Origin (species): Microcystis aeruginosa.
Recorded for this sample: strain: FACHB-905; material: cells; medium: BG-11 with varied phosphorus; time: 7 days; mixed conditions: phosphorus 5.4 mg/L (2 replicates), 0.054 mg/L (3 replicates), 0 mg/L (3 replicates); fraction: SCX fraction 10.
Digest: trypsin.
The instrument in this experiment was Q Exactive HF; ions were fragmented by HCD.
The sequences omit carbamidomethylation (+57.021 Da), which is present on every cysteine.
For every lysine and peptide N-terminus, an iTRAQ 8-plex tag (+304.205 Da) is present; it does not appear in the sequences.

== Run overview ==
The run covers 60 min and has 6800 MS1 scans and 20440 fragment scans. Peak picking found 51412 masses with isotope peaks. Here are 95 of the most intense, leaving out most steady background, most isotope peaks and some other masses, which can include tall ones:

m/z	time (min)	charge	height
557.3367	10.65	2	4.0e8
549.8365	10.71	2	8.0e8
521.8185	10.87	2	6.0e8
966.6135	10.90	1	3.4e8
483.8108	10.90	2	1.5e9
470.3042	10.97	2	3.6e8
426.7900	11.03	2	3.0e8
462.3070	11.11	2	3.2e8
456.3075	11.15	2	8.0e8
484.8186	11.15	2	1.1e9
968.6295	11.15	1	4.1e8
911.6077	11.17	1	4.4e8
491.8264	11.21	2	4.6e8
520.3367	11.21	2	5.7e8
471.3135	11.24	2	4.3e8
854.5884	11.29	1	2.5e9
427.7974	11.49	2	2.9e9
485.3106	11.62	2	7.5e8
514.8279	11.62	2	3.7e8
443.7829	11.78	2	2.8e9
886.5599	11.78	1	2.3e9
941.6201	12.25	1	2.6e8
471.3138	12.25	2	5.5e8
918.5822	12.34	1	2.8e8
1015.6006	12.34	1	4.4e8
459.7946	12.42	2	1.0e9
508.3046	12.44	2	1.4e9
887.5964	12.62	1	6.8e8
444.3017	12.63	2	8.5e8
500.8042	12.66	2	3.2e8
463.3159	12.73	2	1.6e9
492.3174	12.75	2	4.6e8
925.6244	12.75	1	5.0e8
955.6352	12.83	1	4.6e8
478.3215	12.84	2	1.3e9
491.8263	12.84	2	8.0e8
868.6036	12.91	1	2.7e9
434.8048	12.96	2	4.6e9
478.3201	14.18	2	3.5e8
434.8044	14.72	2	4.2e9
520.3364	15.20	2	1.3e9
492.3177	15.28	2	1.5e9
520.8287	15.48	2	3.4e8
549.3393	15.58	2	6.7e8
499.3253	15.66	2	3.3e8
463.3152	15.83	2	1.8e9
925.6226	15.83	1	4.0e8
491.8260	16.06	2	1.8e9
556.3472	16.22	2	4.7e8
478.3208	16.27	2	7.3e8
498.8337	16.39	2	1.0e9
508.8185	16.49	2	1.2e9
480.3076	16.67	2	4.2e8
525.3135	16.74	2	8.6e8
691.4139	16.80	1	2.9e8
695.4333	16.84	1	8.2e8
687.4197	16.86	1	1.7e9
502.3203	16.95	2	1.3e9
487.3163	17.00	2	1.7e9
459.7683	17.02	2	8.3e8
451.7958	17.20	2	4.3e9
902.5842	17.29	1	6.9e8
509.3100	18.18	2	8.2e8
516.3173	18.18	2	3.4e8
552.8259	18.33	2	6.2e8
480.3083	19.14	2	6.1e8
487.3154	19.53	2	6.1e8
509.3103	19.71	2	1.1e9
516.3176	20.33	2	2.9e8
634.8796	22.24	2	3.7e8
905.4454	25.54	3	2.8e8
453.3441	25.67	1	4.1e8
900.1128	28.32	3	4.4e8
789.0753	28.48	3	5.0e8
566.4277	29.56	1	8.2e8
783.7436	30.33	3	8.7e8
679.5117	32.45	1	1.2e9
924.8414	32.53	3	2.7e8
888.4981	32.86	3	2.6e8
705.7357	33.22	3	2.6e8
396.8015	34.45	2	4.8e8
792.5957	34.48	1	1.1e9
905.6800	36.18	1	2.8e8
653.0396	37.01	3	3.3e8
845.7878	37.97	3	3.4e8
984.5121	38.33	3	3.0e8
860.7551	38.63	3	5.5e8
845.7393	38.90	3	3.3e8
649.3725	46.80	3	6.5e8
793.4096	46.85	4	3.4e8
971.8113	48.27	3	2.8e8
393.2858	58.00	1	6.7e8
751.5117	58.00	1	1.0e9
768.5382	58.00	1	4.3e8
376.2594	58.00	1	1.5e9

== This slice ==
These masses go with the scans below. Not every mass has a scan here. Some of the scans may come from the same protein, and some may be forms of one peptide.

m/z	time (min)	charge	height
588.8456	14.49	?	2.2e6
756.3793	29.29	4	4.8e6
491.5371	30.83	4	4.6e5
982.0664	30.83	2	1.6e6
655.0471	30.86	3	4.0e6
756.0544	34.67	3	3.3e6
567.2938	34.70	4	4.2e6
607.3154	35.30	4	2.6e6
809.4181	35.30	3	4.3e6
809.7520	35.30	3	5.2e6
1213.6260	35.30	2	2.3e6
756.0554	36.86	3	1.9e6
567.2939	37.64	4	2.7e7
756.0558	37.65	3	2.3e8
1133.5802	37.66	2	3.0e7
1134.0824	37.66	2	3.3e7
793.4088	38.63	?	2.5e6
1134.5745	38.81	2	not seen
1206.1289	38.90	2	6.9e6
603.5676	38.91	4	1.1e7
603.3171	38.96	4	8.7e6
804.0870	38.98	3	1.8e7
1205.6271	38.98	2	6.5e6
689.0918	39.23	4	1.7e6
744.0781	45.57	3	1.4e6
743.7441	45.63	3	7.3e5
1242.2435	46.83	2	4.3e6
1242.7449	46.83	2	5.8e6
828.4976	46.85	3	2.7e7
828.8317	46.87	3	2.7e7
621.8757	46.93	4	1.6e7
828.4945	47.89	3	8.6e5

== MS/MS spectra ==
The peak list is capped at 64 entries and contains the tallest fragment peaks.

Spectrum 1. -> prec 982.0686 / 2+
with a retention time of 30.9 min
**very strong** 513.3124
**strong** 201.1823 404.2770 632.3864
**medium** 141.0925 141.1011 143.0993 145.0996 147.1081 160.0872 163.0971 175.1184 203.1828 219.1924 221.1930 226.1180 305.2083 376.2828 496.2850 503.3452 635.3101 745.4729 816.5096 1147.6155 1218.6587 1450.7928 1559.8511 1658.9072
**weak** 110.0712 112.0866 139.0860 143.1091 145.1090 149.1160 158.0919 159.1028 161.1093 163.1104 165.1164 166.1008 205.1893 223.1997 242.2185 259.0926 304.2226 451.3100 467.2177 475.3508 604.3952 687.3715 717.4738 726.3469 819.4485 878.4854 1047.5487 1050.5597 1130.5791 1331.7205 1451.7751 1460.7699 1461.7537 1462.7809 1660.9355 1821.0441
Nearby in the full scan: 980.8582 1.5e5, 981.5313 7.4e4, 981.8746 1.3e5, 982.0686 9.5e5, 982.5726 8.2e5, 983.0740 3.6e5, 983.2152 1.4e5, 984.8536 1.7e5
Peaks accounted for: {"y1": 175.1184, "y9": 1147.6155, "y10": 1218.6587, "y13": 1559.8511, "b1": 404.2770, "b4": 745.4729, "b5": 816.5096, "y1-NH3": 158.0919, "y9-NH3": 1130.5791, "a1": 376.2828, "a4": 717.4738, "immonium R-NH3": 112.0866, "tag ion": 305.2083}
Best match: VLIDADLIEEFLLR (0.85)
From: Uncharacterized protein (MAE_35010, B0JMN8)

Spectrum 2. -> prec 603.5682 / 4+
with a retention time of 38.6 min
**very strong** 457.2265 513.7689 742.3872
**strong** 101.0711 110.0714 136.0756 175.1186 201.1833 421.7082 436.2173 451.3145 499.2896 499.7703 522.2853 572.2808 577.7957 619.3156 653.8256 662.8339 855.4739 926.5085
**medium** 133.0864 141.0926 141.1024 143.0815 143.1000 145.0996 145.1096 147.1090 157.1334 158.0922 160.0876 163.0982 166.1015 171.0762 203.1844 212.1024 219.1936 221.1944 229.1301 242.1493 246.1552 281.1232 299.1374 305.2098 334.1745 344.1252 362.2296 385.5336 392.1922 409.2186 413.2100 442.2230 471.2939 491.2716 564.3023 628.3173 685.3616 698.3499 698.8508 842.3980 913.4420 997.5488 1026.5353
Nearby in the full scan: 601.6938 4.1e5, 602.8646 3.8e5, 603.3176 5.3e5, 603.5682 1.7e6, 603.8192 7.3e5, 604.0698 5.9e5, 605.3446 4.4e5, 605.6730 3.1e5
Peaks accounted for: {"y1": 175.1186, "y2": 246.1552, "y3": 409.2186, "y4": 572.2808, "y5": 685.3616, "y6": 742.3872, "y7": 855.4739, "y8": 926.5085, "y9": 997.5488, "b1": 362.2296, "b2": 499.2896, "b5": 842.3980, "b5^2": 421.7082, "b6": 913.4420, "b6^2": 457.2265, "b7": 1026.5353, "b7^2": 513.7689, "b8^2": 577.7957, "b9^2": 628.3173, "y1-NH3": 158.0922, "y2-NH3": 229.1301, "y3-NH3": 392.1922, "b9-H2O^2": 619.3156, "b10-H2O^2": 662.8339, "b11-H2O^2": 698.3499, "b11-NH3^2": 698.8508, "a2": 471.2939, "internal AA": 143.0815, "internal LQ": 242.1493, "internal GLY": 334.1745, "internal PMD": 344.1252, "immonium Q": 101.0711, "immonium H": 110.0714, "immonium Y": 136.0756, "tag ion": 305.2098}
Best match: GHPMDALQTSAAALGLYYAR as its M+1 isotope (0.99)
From: Citrate synthase (MAE_05230, B0JP34)

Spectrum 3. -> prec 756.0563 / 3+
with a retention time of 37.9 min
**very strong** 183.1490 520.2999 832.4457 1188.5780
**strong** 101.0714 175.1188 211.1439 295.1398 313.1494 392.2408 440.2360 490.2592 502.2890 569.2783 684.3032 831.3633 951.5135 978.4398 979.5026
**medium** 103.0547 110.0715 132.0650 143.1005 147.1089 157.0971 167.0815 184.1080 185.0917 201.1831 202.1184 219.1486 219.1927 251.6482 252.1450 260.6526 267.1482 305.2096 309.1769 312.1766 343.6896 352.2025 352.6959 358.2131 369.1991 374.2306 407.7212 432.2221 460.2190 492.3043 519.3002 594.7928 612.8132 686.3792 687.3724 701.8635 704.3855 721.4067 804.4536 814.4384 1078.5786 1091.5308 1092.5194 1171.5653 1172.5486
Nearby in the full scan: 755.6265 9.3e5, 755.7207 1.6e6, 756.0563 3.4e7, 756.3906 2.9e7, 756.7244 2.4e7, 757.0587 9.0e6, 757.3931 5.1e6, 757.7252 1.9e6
Peaks accounted for: {"y1": 175.1188, "y2": 312.1766, "y3": 369.1991, "y4": 440.2360, "y5": 569.2783, "y6": 684.3032, "y7": 831.3633, "y8": 978.4398, "y9": 1091.5308, "y10": 1188.5780, "y10^2": 594.7928, "b1": 392.2408, "b2": 520.2999, "b4": 704.3855, "b5": 832.4457, "b6": 979.5026, "b7": 1078.5786, "b2-H2O": 502.2890, "b4-H2O": 686.3792, "b5-H2O": 814.4384, "a2": 492.3043, "a5": 804.4536, "a6": 951.5135, "internal PS-CO": 157.0971, "internal PS-H2O": 167.0815, "internal PI-CO": 183.1490, "internal PS": 185.0917, "internal PI": 211.1439, "internal QPS-H2O": 295.1398, "internal QPS": 313.1494, "internal PIF": 358.2131, "internal PSQF": 460.2190, "immonium Q": 101.0714, "immonium H": 110.0715, "tag ion": 305.2096}
Best match: SQPSQFVPIFFDEAGHR (0.99)
From: Transketolase (MAE_61820, B0JKF0)

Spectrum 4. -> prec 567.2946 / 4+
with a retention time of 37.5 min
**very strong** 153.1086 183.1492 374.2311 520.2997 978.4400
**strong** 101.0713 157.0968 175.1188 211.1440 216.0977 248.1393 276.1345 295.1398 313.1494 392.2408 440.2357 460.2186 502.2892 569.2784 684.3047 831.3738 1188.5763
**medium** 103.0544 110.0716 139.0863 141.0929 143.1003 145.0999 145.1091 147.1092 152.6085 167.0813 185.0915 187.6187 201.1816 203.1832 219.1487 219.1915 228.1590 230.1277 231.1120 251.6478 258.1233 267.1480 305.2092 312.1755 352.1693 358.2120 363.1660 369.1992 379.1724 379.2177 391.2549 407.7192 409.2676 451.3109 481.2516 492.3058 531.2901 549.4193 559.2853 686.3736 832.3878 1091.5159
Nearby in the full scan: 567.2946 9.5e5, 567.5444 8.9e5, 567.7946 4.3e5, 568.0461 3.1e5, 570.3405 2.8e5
Same neutral mass as scan 3, at another charge and at about the same time. Shared peaks include scan 3's y3, y4, y5, y6, y7, y8, y9 and y10.
Peaks accounted for: {"y1": 175.1188, "y2": 312.1755, "y3": 369.1992, "y4": 440.2357, "y5": 569.2784, "y6": 684.3047, "y7": 831.3738, "y8": 978.4400, "y9": 1091.5159, "y10": 1188.5763, "b1": 392.2408, "b2": 520.2997, "y3-NH3": 352.1693, "y5-H2O^2": 276.1345, "b2-H2O": 502.2892, "b4-H2O": 686.3736, "a2": 492.3058, "internal QPS-H2O": 295.1398, "internal QPS": 313.1494, "internal PIF": 358.2120, "internal SQF": 363.1660, "internal PSQF": 460.2186, "internal PSQFV": 559.2853, "immonium Q": 101.0713, "immonium H": 110.0716, "tag ion": 305.2092}
Best match: SQPSQFVPIFFDEAGHR (0.99)
From: Transketolase (MAE_61820, B0JKF0)

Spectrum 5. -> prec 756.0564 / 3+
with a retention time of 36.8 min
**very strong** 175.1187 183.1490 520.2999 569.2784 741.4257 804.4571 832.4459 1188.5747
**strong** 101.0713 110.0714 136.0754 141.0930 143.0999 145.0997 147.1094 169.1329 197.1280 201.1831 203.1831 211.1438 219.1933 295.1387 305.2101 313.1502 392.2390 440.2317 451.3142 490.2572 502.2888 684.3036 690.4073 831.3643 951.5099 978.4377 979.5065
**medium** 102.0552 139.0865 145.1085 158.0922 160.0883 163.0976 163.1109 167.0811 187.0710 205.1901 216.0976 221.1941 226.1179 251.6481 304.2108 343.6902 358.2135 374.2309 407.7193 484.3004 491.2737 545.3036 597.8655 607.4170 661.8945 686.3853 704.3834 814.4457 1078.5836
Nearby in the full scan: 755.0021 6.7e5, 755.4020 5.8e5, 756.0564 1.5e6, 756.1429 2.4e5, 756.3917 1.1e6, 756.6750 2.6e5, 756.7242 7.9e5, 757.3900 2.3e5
The same precursor as scan 3. The peaks in common include scan 3's b7, y1, y4, y5, y6, y7, y8 and y10.
Peaks accounted for: {"y1": 175.1187, "y4": 440.2317, "y5": 569.2784, "y6": 684.3036, "y7": 831.3643, "y8": 978.4377, "y10": 1188.5747, "b1": 392.2390, "b2": 520.2999, "b4": 704.3834, "b5": 832.4459, "b6": 979.5065, "b7": 1078.5836, "y1-NH3": 158.0922, "b2-H2O": 502.2888, "b4-H2O": 686.3853, "b5-H2O": 814.4457, "a6": 951.5099, "internal VP-CO": 169.1329, "internal PI-CO": 183.1490, "internal VP": 197.1280, "internal PI": 211.1438, "internal SQ": 216.0976, "internal QP": 226.1179, "internal QPS-H2O": 295.1387, "internal QPS": 313.1502, "internal PIF": 358.2135, "immonium Q": 101.0713, "immonium E": 102.0552, "immonium H": 110.0714, "tag ion": 305.2101}
Best match: SQPSQFVPIFFDEAGHR (0.99)
From: Transketolase (MAE_61820, B0JKF0)

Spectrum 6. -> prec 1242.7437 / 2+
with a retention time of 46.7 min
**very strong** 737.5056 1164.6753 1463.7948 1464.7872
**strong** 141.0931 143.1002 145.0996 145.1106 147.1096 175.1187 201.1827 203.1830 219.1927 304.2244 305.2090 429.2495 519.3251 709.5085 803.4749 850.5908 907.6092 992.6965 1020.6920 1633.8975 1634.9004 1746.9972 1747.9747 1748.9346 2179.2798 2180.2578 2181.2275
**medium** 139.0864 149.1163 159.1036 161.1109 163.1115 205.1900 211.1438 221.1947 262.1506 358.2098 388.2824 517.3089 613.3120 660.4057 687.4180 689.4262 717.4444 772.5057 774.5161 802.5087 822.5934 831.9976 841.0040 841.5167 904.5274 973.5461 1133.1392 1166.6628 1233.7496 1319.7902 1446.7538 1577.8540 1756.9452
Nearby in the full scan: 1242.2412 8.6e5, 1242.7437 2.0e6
Peaks accounted for: {"y1": 175.1187, "y2": 262.1506, "y7": 803.4749, "y8": 904.5274, "y10": 1164.6753, "y13": 1463.7948, "y15": 1633.8975, "y16": 1746.9972, "b1": 737.5056, "b2": 850.5908, "b3": 907.6092, "b4": 1020.6920, "b7": 1319.7902, "b10^2": 841.0040, "y3-NH3": 358.2098, "y4-NH3": 429.2495, "y13-NH3": 1446.7538, "b10-H2O^2": 831.9976, "a1": 709.5085, "a2": 822.5934, "precursor-NH3^2": 1233.7496, "internal IP": 211.1438, "y13+i": 1464.7872, "y15+i": 1634.9004}
Best match: KLGIPSDLFTPIFAISR as its M+1 isotope (0.99)
From: Citrate synthase (MAE_05230, B0JP34)

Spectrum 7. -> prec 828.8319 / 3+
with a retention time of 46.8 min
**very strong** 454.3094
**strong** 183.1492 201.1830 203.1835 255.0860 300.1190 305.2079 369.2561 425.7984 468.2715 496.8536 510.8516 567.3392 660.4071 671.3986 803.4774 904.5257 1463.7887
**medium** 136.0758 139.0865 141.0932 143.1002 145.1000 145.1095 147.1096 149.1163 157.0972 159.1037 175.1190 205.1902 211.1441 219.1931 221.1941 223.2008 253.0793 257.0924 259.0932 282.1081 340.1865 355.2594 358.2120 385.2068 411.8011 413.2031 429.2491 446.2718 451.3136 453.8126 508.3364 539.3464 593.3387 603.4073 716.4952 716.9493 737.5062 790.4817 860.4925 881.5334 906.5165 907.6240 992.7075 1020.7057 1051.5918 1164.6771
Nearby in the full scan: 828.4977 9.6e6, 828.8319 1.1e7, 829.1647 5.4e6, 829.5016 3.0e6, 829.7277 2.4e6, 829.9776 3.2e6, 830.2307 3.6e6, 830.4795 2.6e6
Peaks accounted for: {"y1": 175.1190, "y4": 446.2718, "y5": 593.3387, "y7": 803.4774, "y8": 904.5257, "y9": 1051.5918, "y10": 1164.6771, "y13": 1463.7887, "b1": 737.5062, "b1^2": 369.2561, "b2^2": 425.7984, "b3": 907.6240, "b3^2": 454.3094, "b4": 1020.7057, "b4^2": 510.8516, "b7^2": 660.4071, "b8^2": 716.9493, "b9^2": 790.4817, "y3-NH3": 358.2120, "y4-NH3": 429.2491, "a4": 992.7075, "internal IP-CO": 183.1492, "internal IP": 211.1441, "internal PSD-H2O": 282.1081, "internal PSD": 300.1190, "internal IPSD": 413.2031}
Best match: KLGIPSDLFTPIFAISR as its M+1 isotope (0.99)
From: Citrate synthase (MAE_05230, B0JP34)

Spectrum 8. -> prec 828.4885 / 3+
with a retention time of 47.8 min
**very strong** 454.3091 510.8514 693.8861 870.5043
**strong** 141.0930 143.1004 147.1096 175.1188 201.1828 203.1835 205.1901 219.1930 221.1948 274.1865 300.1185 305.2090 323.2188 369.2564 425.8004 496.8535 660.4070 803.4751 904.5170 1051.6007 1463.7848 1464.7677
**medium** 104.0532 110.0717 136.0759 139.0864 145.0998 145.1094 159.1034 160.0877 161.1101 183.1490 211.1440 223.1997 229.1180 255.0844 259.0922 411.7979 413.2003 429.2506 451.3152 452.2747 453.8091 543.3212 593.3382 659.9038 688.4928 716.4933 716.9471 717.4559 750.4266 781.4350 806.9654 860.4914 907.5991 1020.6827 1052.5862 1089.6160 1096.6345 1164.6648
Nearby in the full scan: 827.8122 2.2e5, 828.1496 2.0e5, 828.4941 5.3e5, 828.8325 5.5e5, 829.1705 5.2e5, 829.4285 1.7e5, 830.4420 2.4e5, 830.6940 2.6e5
Peaks accounted for: {"y1": 175.1188, "y5": 593.3382, "y7": 803.4751, "y8": 904.5170, "y9": 1051.6007, "y10": 1164.6648, "y13": 1463.7848, "b1^2": 369.2564, "b2^2": 425.8004, "b3": 907.5991, "b3^2": 454.3091, "b4": 1020.6827, "b4^2": 510.8514, "b7^2": 660.4070, "b8^2": 716.9471, "y4-NH3": 429.2506, "internal PSD": 300.1185, "internal IPSD": 413.2003, "tag ion": 305.2090}
Best match: KLGIPSDLFTPIFAISR (0.90)
From: Citrate synthase (MAE_05230, B0JP34)

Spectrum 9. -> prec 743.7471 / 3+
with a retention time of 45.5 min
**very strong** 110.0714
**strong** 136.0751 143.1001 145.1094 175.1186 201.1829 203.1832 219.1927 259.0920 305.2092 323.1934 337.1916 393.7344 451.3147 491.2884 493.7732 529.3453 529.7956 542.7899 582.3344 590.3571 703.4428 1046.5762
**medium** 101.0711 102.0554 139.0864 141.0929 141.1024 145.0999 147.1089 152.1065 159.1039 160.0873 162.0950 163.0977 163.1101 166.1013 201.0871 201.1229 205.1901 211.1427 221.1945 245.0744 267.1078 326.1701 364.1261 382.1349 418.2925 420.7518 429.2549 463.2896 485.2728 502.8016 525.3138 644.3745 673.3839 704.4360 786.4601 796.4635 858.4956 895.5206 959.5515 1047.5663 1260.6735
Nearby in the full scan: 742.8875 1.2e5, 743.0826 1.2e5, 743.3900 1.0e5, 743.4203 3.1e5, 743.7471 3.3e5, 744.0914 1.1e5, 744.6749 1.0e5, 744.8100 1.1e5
Peaks accounted for: {"y1": 175.1186, "y4": 529.3453, "y5": 644.3745, "y7": 858.4956, "y8": 959.5515, "y9": 1046.5762, "y11": 1260.6735, "b1": 491.2884, "b2": 590.3571, "b3": 703.4428, "b4^2": 420.7518, "b5^2": 485.2728, "b6^2": 542.7899, "a1": 463.2896, "internal HED-H2O": 364.1261, "internal HED": 382.1349, "immonium Q": 101.0711, "immonium E": 102.0554, "immonium H": 110.0714, "tag ion": 305.2092}
Best match: WVIHEDVSTTIDQLLR (0.99)
From: R3H domain-containing protein (ycf45, B0JWZ4)

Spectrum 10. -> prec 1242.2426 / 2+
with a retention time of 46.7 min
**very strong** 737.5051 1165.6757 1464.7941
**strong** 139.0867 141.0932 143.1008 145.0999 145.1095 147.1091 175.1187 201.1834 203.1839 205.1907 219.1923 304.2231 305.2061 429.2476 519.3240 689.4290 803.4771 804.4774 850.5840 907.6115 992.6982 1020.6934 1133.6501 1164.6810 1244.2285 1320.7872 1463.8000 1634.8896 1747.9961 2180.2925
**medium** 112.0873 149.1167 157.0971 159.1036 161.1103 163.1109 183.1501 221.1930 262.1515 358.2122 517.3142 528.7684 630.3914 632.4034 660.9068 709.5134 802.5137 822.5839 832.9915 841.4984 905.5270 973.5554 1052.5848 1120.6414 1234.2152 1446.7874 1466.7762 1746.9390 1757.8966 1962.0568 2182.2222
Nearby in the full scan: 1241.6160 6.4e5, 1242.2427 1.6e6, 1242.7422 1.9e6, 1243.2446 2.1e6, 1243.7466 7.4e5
The same neutral mass as scan 8, at another charge. Recurring here: that scan's b3, b4, y1, y7, y10 and y13.
Peaks accounted for: {"y1": 175.1187, "y2": 262.1515, "y7": 803.4771, "y10": 1164.6810, "y13": 1463.8000, "b1": 737.5051, "b2": 850.5840, "b3": 907.6115, "b4": 1020.6934, "y3-NH3": 358.2122, "y4-NH3": 429.2476, "y13-NH3": 1446.7874, "a1": 709.5134, "immonium R-NH3": 112.0873, "y10+i": 1165.6757}
Best match: KLGIPSDLFTPIFAISR (0.99)
From: Citrate synthase (MAE_05230, B0JP34)

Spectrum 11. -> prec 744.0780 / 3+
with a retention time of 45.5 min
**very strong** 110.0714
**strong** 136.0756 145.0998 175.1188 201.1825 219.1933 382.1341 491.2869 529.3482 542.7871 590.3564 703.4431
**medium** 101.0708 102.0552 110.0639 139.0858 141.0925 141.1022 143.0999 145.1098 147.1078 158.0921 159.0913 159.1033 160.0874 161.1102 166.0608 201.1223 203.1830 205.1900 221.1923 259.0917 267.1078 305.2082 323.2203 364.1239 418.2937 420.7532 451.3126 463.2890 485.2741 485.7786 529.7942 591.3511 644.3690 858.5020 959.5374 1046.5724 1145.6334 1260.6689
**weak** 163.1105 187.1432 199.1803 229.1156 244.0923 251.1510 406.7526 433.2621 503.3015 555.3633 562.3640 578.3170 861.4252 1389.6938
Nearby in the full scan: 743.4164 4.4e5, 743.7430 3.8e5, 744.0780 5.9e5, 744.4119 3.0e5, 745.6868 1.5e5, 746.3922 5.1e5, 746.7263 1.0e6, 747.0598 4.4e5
Peaks accounted for: {"y1": 175.1188, "y4": 529.3482, "y5": 644.3690, "y7": 858.5020, "y8": 959.5374, "y9": 1046.5724, "y10": 1145.6334, "y11": 1260.6689, "y12": 1389.6938, "b1": 491.2869, "b2": 590.3564, "b3": 703.4431, "b4^2": 420.7532, "b5^2": 485.2741, "b6^2": 542.7871, "y1-NH3": 158.0921, "a1": 463.2890, "a2": 562.3640, "internal ID-CO": 201.1223, "internal ID": 229.1156, "internal DQ": 244.0923, "internal IH": 251.1510, "internal HE": 267.1078, "internal HED-H2O": 364.1239, "internal HED": 382.1341, "immonium Q": 101.0708, "immonium E": 102.0552, "immonium H": 110.0714, "immonium W": 159.0913, "tag ion": 305.2082, "b5^2+i": 485.7786}
Best match: WVIHEDVSTTIDQLLR as its M+1 isotope (0.99)
From: R3H domain-containing protein (ycf45, B0JWZ4)

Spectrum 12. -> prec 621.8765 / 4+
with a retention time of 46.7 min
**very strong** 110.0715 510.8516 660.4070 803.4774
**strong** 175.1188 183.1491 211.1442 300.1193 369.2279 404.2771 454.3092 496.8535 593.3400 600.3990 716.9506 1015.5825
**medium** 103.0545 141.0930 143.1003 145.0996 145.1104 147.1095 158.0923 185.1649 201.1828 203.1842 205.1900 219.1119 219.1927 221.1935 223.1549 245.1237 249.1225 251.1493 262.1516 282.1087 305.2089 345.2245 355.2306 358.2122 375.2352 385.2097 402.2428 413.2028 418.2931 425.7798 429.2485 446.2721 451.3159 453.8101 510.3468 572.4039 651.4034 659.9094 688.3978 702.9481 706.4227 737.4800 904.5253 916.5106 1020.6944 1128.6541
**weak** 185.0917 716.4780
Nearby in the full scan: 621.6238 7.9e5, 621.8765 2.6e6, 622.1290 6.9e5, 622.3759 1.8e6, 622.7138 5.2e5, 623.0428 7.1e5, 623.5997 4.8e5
Peaks accounted for: {"y1": 175.1188, "y2": 262.1516, "y3": 375.2352, "y4": 446.2721, "y5": 593.3400, "y6": 706.4227, "y7": 803.4774, "y7^2": 402.2428, "y8": 904.5253, "b3^2": 454.3092, "b4": 1020.6944, "b4^2": 510.8516, "b7^2": 660.4070, "b8^2": 716.9506, "y1-NH3": 158.0923, "y2-NH3": 245.1237, "y3-NH3": 358.2122, "y4-NH3": 429.2485, "b7-H2O^2": 651.4034, "internal IP-CO": 183.1491, "internal PS": 185.0917, "internal IP": 211.1442, "internal FA": 219.1119, "internal FT": 249.1225, "internal PSD-H2O": 282.1087, "internal PSD": 300.1193, "internal IPSD": 413.2028}
Best match: KLGIPSDLFTPIFAISR as its M+1 isotope (0.99)
From: Citrate synthase (MAE_05230, B0JP34)

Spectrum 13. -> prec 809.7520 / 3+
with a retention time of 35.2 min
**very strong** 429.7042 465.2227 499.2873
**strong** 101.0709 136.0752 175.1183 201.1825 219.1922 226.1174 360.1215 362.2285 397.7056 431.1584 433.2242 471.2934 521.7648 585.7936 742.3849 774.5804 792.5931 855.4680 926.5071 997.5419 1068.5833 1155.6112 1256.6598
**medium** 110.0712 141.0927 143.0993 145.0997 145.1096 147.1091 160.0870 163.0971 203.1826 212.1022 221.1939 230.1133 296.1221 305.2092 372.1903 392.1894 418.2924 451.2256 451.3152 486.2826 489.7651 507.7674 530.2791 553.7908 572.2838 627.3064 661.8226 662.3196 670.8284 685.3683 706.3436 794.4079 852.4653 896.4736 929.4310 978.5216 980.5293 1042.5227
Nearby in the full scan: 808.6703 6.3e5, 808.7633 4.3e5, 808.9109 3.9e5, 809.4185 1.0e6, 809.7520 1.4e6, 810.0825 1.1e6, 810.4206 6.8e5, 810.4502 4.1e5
Peaks accounted for: {"y1": 175.1183, "y4": 572.2838, "y5": 685.3683, "y6": 742.3849, "y7": 855.4680, "y8": 926.5071, "y9": 997.5419, "y10": 1068.5833, "y11": 1155.6112, "y12": 1256.6598, "b1": 362.2285, "b2": 499.2873, "b4^2": 372.1903, "b5^2": 429.7042, "b6": 929.4310, "b6^2": 465.2227, "b7": 1042.5227, "b7^2": 521.7648, "b8^2": 585.7936, "y3-NH3": 392.1894, "y9-NH3": 980.5293, "b5-CH4SO": 794.4079, "b7-CH4SO": 978.5216, "b9-H2O^2": 627.3064, "b10-H2O^2": 670.8284, "b11-H2O^2": 706.3436, "a2": 471.2934, "internal QT-H2O": 212.1022, "internal QT": 230.1133, "internal PM(ox)D": 360.1215, "internal PM(ox)DA": 431.1584, "immonium Q": 101.0709, "immonium H": 110.0712, "immonium Y": 136.0752, "tag ion": 305.2092}
Best match: GHPM(ox)DALQTSAAALGLYYAR as its M+1 isotope (0.99)
From: Citrate synthase (MAE_05230, B0JP34)

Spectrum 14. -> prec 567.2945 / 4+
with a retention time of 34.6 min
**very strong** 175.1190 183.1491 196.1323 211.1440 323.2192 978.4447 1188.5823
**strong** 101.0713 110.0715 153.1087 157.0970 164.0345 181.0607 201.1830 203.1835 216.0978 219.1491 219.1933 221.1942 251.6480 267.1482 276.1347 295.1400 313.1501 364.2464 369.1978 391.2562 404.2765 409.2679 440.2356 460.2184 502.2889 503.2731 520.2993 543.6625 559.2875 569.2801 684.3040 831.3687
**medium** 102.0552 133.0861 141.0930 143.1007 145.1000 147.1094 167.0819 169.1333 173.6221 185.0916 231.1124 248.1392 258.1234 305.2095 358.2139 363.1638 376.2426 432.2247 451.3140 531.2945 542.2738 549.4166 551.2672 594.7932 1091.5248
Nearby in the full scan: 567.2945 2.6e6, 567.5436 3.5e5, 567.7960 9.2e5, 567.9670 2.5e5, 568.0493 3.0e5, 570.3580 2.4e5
Same precursor as scan 4, but 3 min earlier. Recurring here: that scan's y3, y4, y5, y6, y7, y8, y9 and y10.
Peaks accounted for: {"y1": 175.1190, "y3": 369.1978, "y4": 440.2356, "y5": 569.2801, "y6": 684.3040, "y7": 831.3687, "y8": 978.4447, "y9": 1091.5248, "y10": 1188.5823, "y10^2": 594.7932, "b2": 520.2993, "y5-H2O": 551.2672, "y5-H2O^2": 276.1347, "b2-H2O": 502.2889, "b2-NH3": 503.2731, "a1": 364.2464, "internal QPS-H2O": 295.1400, "internal QPS": 313.1501, "internal PIF": 358.2139, "internal SQF": 363.1638, "internal PSQF": 460.2184, "internal PSQFV": 559.2875, "immonium Q": 101.0713, "immonium E": 102.0552, "immonium H": 110.0715, "tag ion": 305.2095}
Best match: SQPSQFVPIFFDEAGHR (0.99)
From: Transketolase (MAE_61820, B0JKF0)

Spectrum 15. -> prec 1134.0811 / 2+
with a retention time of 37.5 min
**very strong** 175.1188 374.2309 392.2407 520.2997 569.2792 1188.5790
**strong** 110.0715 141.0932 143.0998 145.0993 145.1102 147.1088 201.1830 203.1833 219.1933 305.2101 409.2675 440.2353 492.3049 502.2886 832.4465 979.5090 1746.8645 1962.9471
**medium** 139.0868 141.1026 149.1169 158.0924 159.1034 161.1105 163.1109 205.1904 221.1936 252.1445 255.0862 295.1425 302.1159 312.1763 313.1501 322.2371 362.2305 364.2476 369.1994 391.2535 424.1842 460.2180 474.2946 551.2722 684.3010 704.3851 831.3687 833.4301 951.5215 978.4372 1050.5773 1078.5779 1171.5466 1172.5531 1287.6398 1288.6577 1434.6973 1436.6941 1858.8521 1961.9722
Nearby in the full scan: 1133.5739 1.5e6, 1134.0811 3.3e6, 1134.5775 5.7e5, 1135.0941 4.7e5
Peaks accounted for: {"y1": 175.1188, "y2": 312.1763, "y3": 369.1994, "y4": 440.2353, "y5": 569.2792, "y6": 684.3010, "y7": 831.3687, "y8": 978.4372, "y10": 1188.5790, "y11": 1287.6398, "y12": 1434.6973, "y15": 1746.8645, "b1": 392.2407, "b2": 520.2997, "b4": 704.3851, "b5": 832.4465, "b6": 979.5090, "b7": 1078.5779, "y1-NH3": 158.0924, "y5-H2O": 551.2722, "y10-NH3": 1171.5466, "b2-H2O": 502.2886, "a1": 364.2476, "a2": 492.3049, "a6": 951.5215, "a7": 1050.5773, "internal FF": 295.1425, "internal QPS": 313.1501, "internal PSQF": 460.2180, "immonium H": 110.0715, "tag ion": 305.2101, "y10-NH3+i": 1172.5531}
Best match: SQPSQFVPIFFDEAGHR as its M+1 isotope (0.99)
From: Transketolase (MAE_61820, B0JKF0)

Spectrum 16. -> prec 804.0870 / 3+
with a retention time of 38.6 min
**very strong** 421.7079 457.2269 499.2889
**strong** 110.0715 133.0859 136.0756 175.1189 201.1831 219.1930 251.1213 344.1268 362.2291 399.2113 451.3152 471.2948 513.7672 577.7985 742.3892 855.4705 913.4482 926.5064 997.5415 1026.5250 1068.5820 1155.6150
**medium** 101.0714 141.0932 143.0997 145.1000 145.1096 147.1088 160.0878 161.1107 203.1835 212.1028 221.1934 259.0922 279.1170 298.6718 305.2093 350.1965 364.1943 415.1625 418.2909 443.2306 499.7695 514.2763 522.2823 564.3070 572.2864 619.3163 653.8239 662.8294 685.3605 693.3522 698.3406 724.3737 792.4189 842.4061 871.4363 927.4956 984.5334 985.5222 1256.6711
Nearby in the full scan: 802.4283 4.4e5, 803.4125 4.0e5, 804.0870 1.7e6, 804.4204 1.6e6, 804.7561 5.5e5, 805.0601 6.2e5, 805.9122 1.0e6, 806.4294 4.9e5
Peaks accounted for: {"y1": 175.1189, "y4": 572.2864, "y5": 685.3605, "y6": 742.3892, "y7": 855.4705, "y8": 926.5064, "y9": 997.5415, "y10": 1068.5820, "y11": 1155.6150, "y12": 1256.6711, "b1": 362.2291, "b2": 499.2889, "b3^2": 298.6718, "b4^2": 364.1943, "b5": 842.4061, "b5^2": 421.7079, "b6": 913.4482, "b6^2": 457.2269, "b7": 1026.5250, "b7^2": 513.7672, "b8^2": 577.7985, "b9-H2O^2": 619.3163, "b10-H2O^2": 662.8294, "b11-H2O^2": 698.3406, "a2": 471.2948, "internal PMD": 344.1268, "internal PMDA": 415.1625, "immonium Q": 101.0714, "immonium H": 110.0715, "immonium Y": 136.0756, "tag ion": 305.2093}
Best match: GHPMDALQTSAAALGLYYAR (0.99)
From: Citrate synthase (MAE_05230, B0JP34)

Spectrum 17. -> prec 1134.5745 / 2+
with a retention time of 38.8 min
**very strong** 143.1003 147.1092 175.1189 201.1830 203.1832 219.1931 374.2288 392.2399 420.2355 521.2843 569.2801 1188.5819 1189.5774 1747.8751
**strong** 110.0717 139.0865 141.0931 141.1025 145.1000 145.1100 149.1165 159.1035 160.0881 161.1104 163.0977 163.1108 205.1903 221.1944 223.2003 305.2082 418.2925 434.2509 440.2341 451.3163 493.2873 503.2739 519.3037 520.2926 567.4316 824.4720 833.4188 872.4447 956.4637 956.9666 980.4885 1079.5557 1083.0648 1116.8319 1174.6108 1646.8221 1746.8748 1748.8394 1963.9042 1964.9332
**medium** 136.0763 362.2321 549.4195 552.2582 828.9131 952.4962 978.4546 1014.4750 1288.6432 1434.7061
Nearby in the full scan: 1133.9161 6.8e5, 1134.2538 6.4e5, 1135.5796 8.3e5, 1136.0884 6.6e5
Peaks accounted for: {"y1": 175.1189, "y4": 440.2341, "y5": 569.2801, "y8": 978.4546, "y10": 1188.5819, "y12": 1434.7061, "y15": 1746.8748, "b1": 392.2399, "b2": 521.2843, "b5": 833.4188, "b6": 980.4885, "b7": 1079.5557, "y5-NH3": 552.2582, "b2-H2O": 503.2739, "a2": 493.2873, "a6": 952.4962, "immonium H": 110.0717, "tag ion": 305.2082, "y10+i": 1189.5774, "y15+i": 1747.8751}
Best match: SQ(deam)PSQFVPIFFDEAGHR as its M+1 isotope (0.90)
From: Transketolase (MAE_61820, B0JKF0)

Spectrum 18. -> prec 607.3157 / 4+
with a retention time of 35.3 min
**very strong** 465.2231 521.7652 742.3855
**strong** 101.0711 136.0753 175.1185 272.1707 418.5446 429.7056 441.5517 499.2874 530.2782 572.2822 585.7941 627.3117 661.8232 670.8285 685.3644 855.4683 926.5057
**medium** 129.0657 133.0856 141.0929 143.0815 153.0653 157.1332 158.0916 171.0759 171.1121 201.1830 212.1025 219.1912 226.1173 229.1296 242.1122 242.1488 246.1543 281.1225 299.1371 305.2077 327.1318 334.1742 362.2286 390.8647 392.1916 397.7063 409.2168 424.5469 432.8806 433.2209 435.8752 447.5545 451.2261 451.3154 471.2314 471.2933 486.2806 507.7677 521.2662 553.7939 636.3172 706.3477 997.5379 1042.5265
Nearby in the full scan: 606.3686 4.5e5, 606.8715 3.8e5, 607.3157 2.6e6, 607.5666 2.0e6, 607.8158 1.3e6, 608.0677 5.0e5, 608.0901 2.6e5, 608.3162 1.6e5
Compared with scan 16, the neutral mass is about 15.99 Da heavier. Shared peaks include that scan's b2, y1, y4, y5, y6, y7, y8 and y9. Shifted by that mass, divided by the ion's charge: that scan's b5^2 to 429.7056, b6^2 to 465.2231, b7 to 1042.5265, b7^2 to 521.7652, b8^2 to 585.7941.
Peaks accounted for: {"y1": 175.1185, "y2": 246.1543, "y3": 409.2168, "y4": 572.2822, "y5": 685.3644, "y6": 742.3855, "y7": 855.4683, "y8": 926.5057, "y9": 997.5379, "b1": 362.2286, "b2": 499.2874, "b5^2": 429.7056, "b6^2": 465.2231, "b7": 1042.5265, "b7^2": 521.7652, "b8^2": 585.7941, "b9^2": 636.3172, "y1-NH3": 158.0916, "y2-NH3": 229.1296, "y3-NH3": 392.1916, "b9-H2O^2": 627.3117, "b10-H2O^2": 670.8285, "b11-H2O^2": 706.3477, "a2": 471.2933, "internal AA": 143.0815, "internal LG": 171.1121, "internal LQ": 242.1488, "internal YY-CO": 299.1371, "internal YY": 327.1318, "internal GLY": 334.1742, "immonium Q": 101.0711, "immonium Y": 136.0753}
Best match: GHPM(ox)DALQTSAAALGLYYAR (0.99)
From: Citrate synthase (MAE_05230, B0JP34)

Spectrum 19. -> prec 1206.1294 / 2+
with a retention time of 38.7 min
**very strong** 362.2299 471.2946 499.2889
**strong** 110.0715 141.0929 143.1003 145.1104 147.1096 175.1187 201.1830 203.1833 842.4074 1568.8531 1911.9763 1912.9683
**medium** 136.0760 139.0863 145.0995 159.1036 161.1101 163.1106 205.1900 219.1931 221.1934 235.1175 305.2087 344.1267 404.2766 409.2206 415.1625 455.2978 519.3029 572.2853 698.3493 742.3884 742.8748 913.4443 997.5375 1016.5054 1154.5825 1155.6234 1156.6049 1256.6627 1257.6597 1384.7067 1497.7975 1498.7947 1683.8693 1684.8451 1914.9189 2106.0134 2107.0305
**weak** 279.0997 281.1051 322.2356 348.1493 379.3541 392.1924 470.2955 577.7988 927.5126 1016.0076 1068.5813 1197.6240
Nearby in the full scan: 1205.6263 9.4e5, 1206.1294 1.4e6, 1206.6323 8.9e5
Peaks accounted for: {"y1": 175.1187, "y3": 409.2206, "y4": 572.2853, "y6": 742.3884, "y9": 997.5375, "y10": 1068.5813, "y11": 1155.6234, "y12": 1256.6627, "y13": 1384.7067, "y14": 1497.7975, "y15": 1568.8531, "y16": 1683.8693, "y18": 1911.9763, "b1": 362.2299, "b2": 499.2889, "b5": 842.4074, "b6": 913.4443, "b8": 1154.5825, "b12^2": 742.8748, "y3-NH3": 392.1924, "y19-H2O^2": 1016.0076, "y19-NH3^2": 1016.5054, "b11-H2O^2": 698.3493, "a2": 471.2946, "internal HP": 235.1175, "internal PMD": 344.1267, "internal PMDA": 415.1625, "immonium H": 110.0715, "immonium Y": 136.0760, "y12+i": 1257.6597, "y14+i": 1498.7947, "y18+i": 1912.9683}
Best match: GHPMDALQTSAAALGLYYAR as its M+1 isotope (0.99)
From: Citrate synthase (MAE_05230, B0JP34)

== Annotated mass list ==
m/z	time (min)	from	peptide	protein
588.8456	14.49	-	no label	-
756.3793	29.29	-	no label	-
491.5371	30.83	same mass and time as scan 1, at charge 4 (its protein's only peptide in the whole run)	VLIDADLIEEFLLR	Uncharacterized protein (B0JMN8) (rests on one peptide)
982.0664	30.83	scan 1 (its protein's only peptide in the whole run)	VLIDADLIEEFLLR	Uncharacterized protein (B0JMN8) (rests on one peptide)
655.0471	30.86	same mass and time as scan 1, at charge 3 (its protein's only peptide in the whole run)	VLIDADLIEEFLLR	Uncharacterized protein (B0JMN8) (rests on one peptide)
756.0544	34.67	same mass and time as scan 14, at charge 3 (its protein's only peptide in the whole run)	SQPSQFVPIFFDEAGHR	Transketolase (B0JKF0) (rests on one peptide)
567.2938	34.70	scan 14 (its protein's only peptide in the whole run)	SQPSQFVPIFFDEAGHR	Transketolase (B0JKF0) (rests on one peptide)
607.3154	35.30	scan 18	GHPM(ox)DALQTSAAALGLYYAR	Citrate synthase (B0JP34)
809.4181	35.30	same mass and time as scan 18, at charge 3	GHPM(ox)DALQTSAAALGLYYAR	Citrate synthase (B0JP34)
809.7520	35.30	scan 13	GHPM(ox)DALQTSAAALGLYYAR as its M+1 isotope	Citrate synthase (B0JP34)
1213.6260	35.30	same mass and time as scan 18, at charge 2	GHPM(ox)DALQTSAAALGLYYAR	Citrate synthase (B0JP34)
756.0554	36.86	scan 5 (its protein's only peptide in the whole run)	SQPSQFVPIFFDEAGHR	Transketolase (B0JKF0) (rests on one peptide)
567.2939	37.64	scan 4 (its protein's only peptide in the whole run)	SQPSQFVPIFFDEAGHR	Transketolase (B0JKF0) (rests on one peptide)
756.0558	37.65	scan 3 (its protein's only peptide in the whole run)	SQPSQFVPIFFDEAGHR	Transketolase (B0JKF0) (rests on one peptide)
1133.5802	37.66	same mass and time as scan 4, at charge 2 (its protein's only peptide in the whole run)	SQPSQFVPIFFDEAGHR	Transketolase (B0JKF0) (rests on one peptide)
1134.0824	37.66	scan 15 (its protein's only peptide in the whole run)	SQPSQFVPIFFDEAGHR as its M+1 isotope	Transketolase (B0JKF0) (rests on one peptide)
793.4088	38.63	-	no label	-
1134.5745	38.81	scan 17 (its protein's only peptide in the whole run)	SQ(deam)PSQFVPIFFDEAGHR as its M+1 isotope	Transketolase (B0JKF0) (rests on one peptide)
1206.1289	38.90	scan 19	GHPMDALQTSAAALGLYYAR as its M+1 isotope	Citrate synthase (B0JP34)
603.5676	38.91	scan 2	GHPMDALQTSAAALGLYYAR as its M+1 isotope	Citrate synthase (B0JP34)
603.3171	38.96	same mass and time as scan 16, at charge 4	GHPMDALQTSAAALGLYYAR	Citrate synthase (B0JP34)
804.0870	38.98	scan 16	GHPMDALQTSAAALGLYYAR	Citrate synthase (B0JP34)
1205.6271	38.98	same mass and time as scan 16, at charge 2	GHPMDALQTSAAALGLYYAR	Citrate synthase (B0JP34)
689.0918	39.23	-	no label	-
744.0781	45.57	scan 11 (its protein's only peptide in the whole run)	WVIHEDVSTTIDQLLR as its M+1 isotope	ycf45 (rests on one peptide)
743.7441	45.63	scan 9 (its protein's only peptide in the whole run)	WVIHEDVSTTIDQLLR	ycf45 (rests on one peptide)
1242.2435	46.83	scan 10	KLGIPSDLFTPIFAISR	Citrate synthase (B0JP34)
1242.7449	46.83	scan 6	KLGIPSDLFTPIFAISR as its M+1 isotope	Citrate synthase (B0JP34)
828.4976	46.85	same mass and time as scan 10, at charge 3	KLGIPSDLFTPIFAISR	Citrate synthase (B0JP34)
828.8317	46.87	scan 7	KLGIPSDLFTPIFAISR as its M+1 isotope	Citrate synthase (B0JP34)
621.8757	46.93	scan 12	KLGIPSDLFTPIFAISR as its M+1 isotope	Citrate synthase (B0JP34)
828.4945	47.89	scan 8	KLGIPSDLFTPIFAISR	Citrate synthase (B0JP34)

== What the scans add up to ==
- Scans 2, 6, 7, 8, 10, 12, 13, 16, 18 and 19: 2 peptides of Citrate synthase (MAE_05230, B0JP34). These scans cover residues 92-111 and 324-340 of its 379 residues.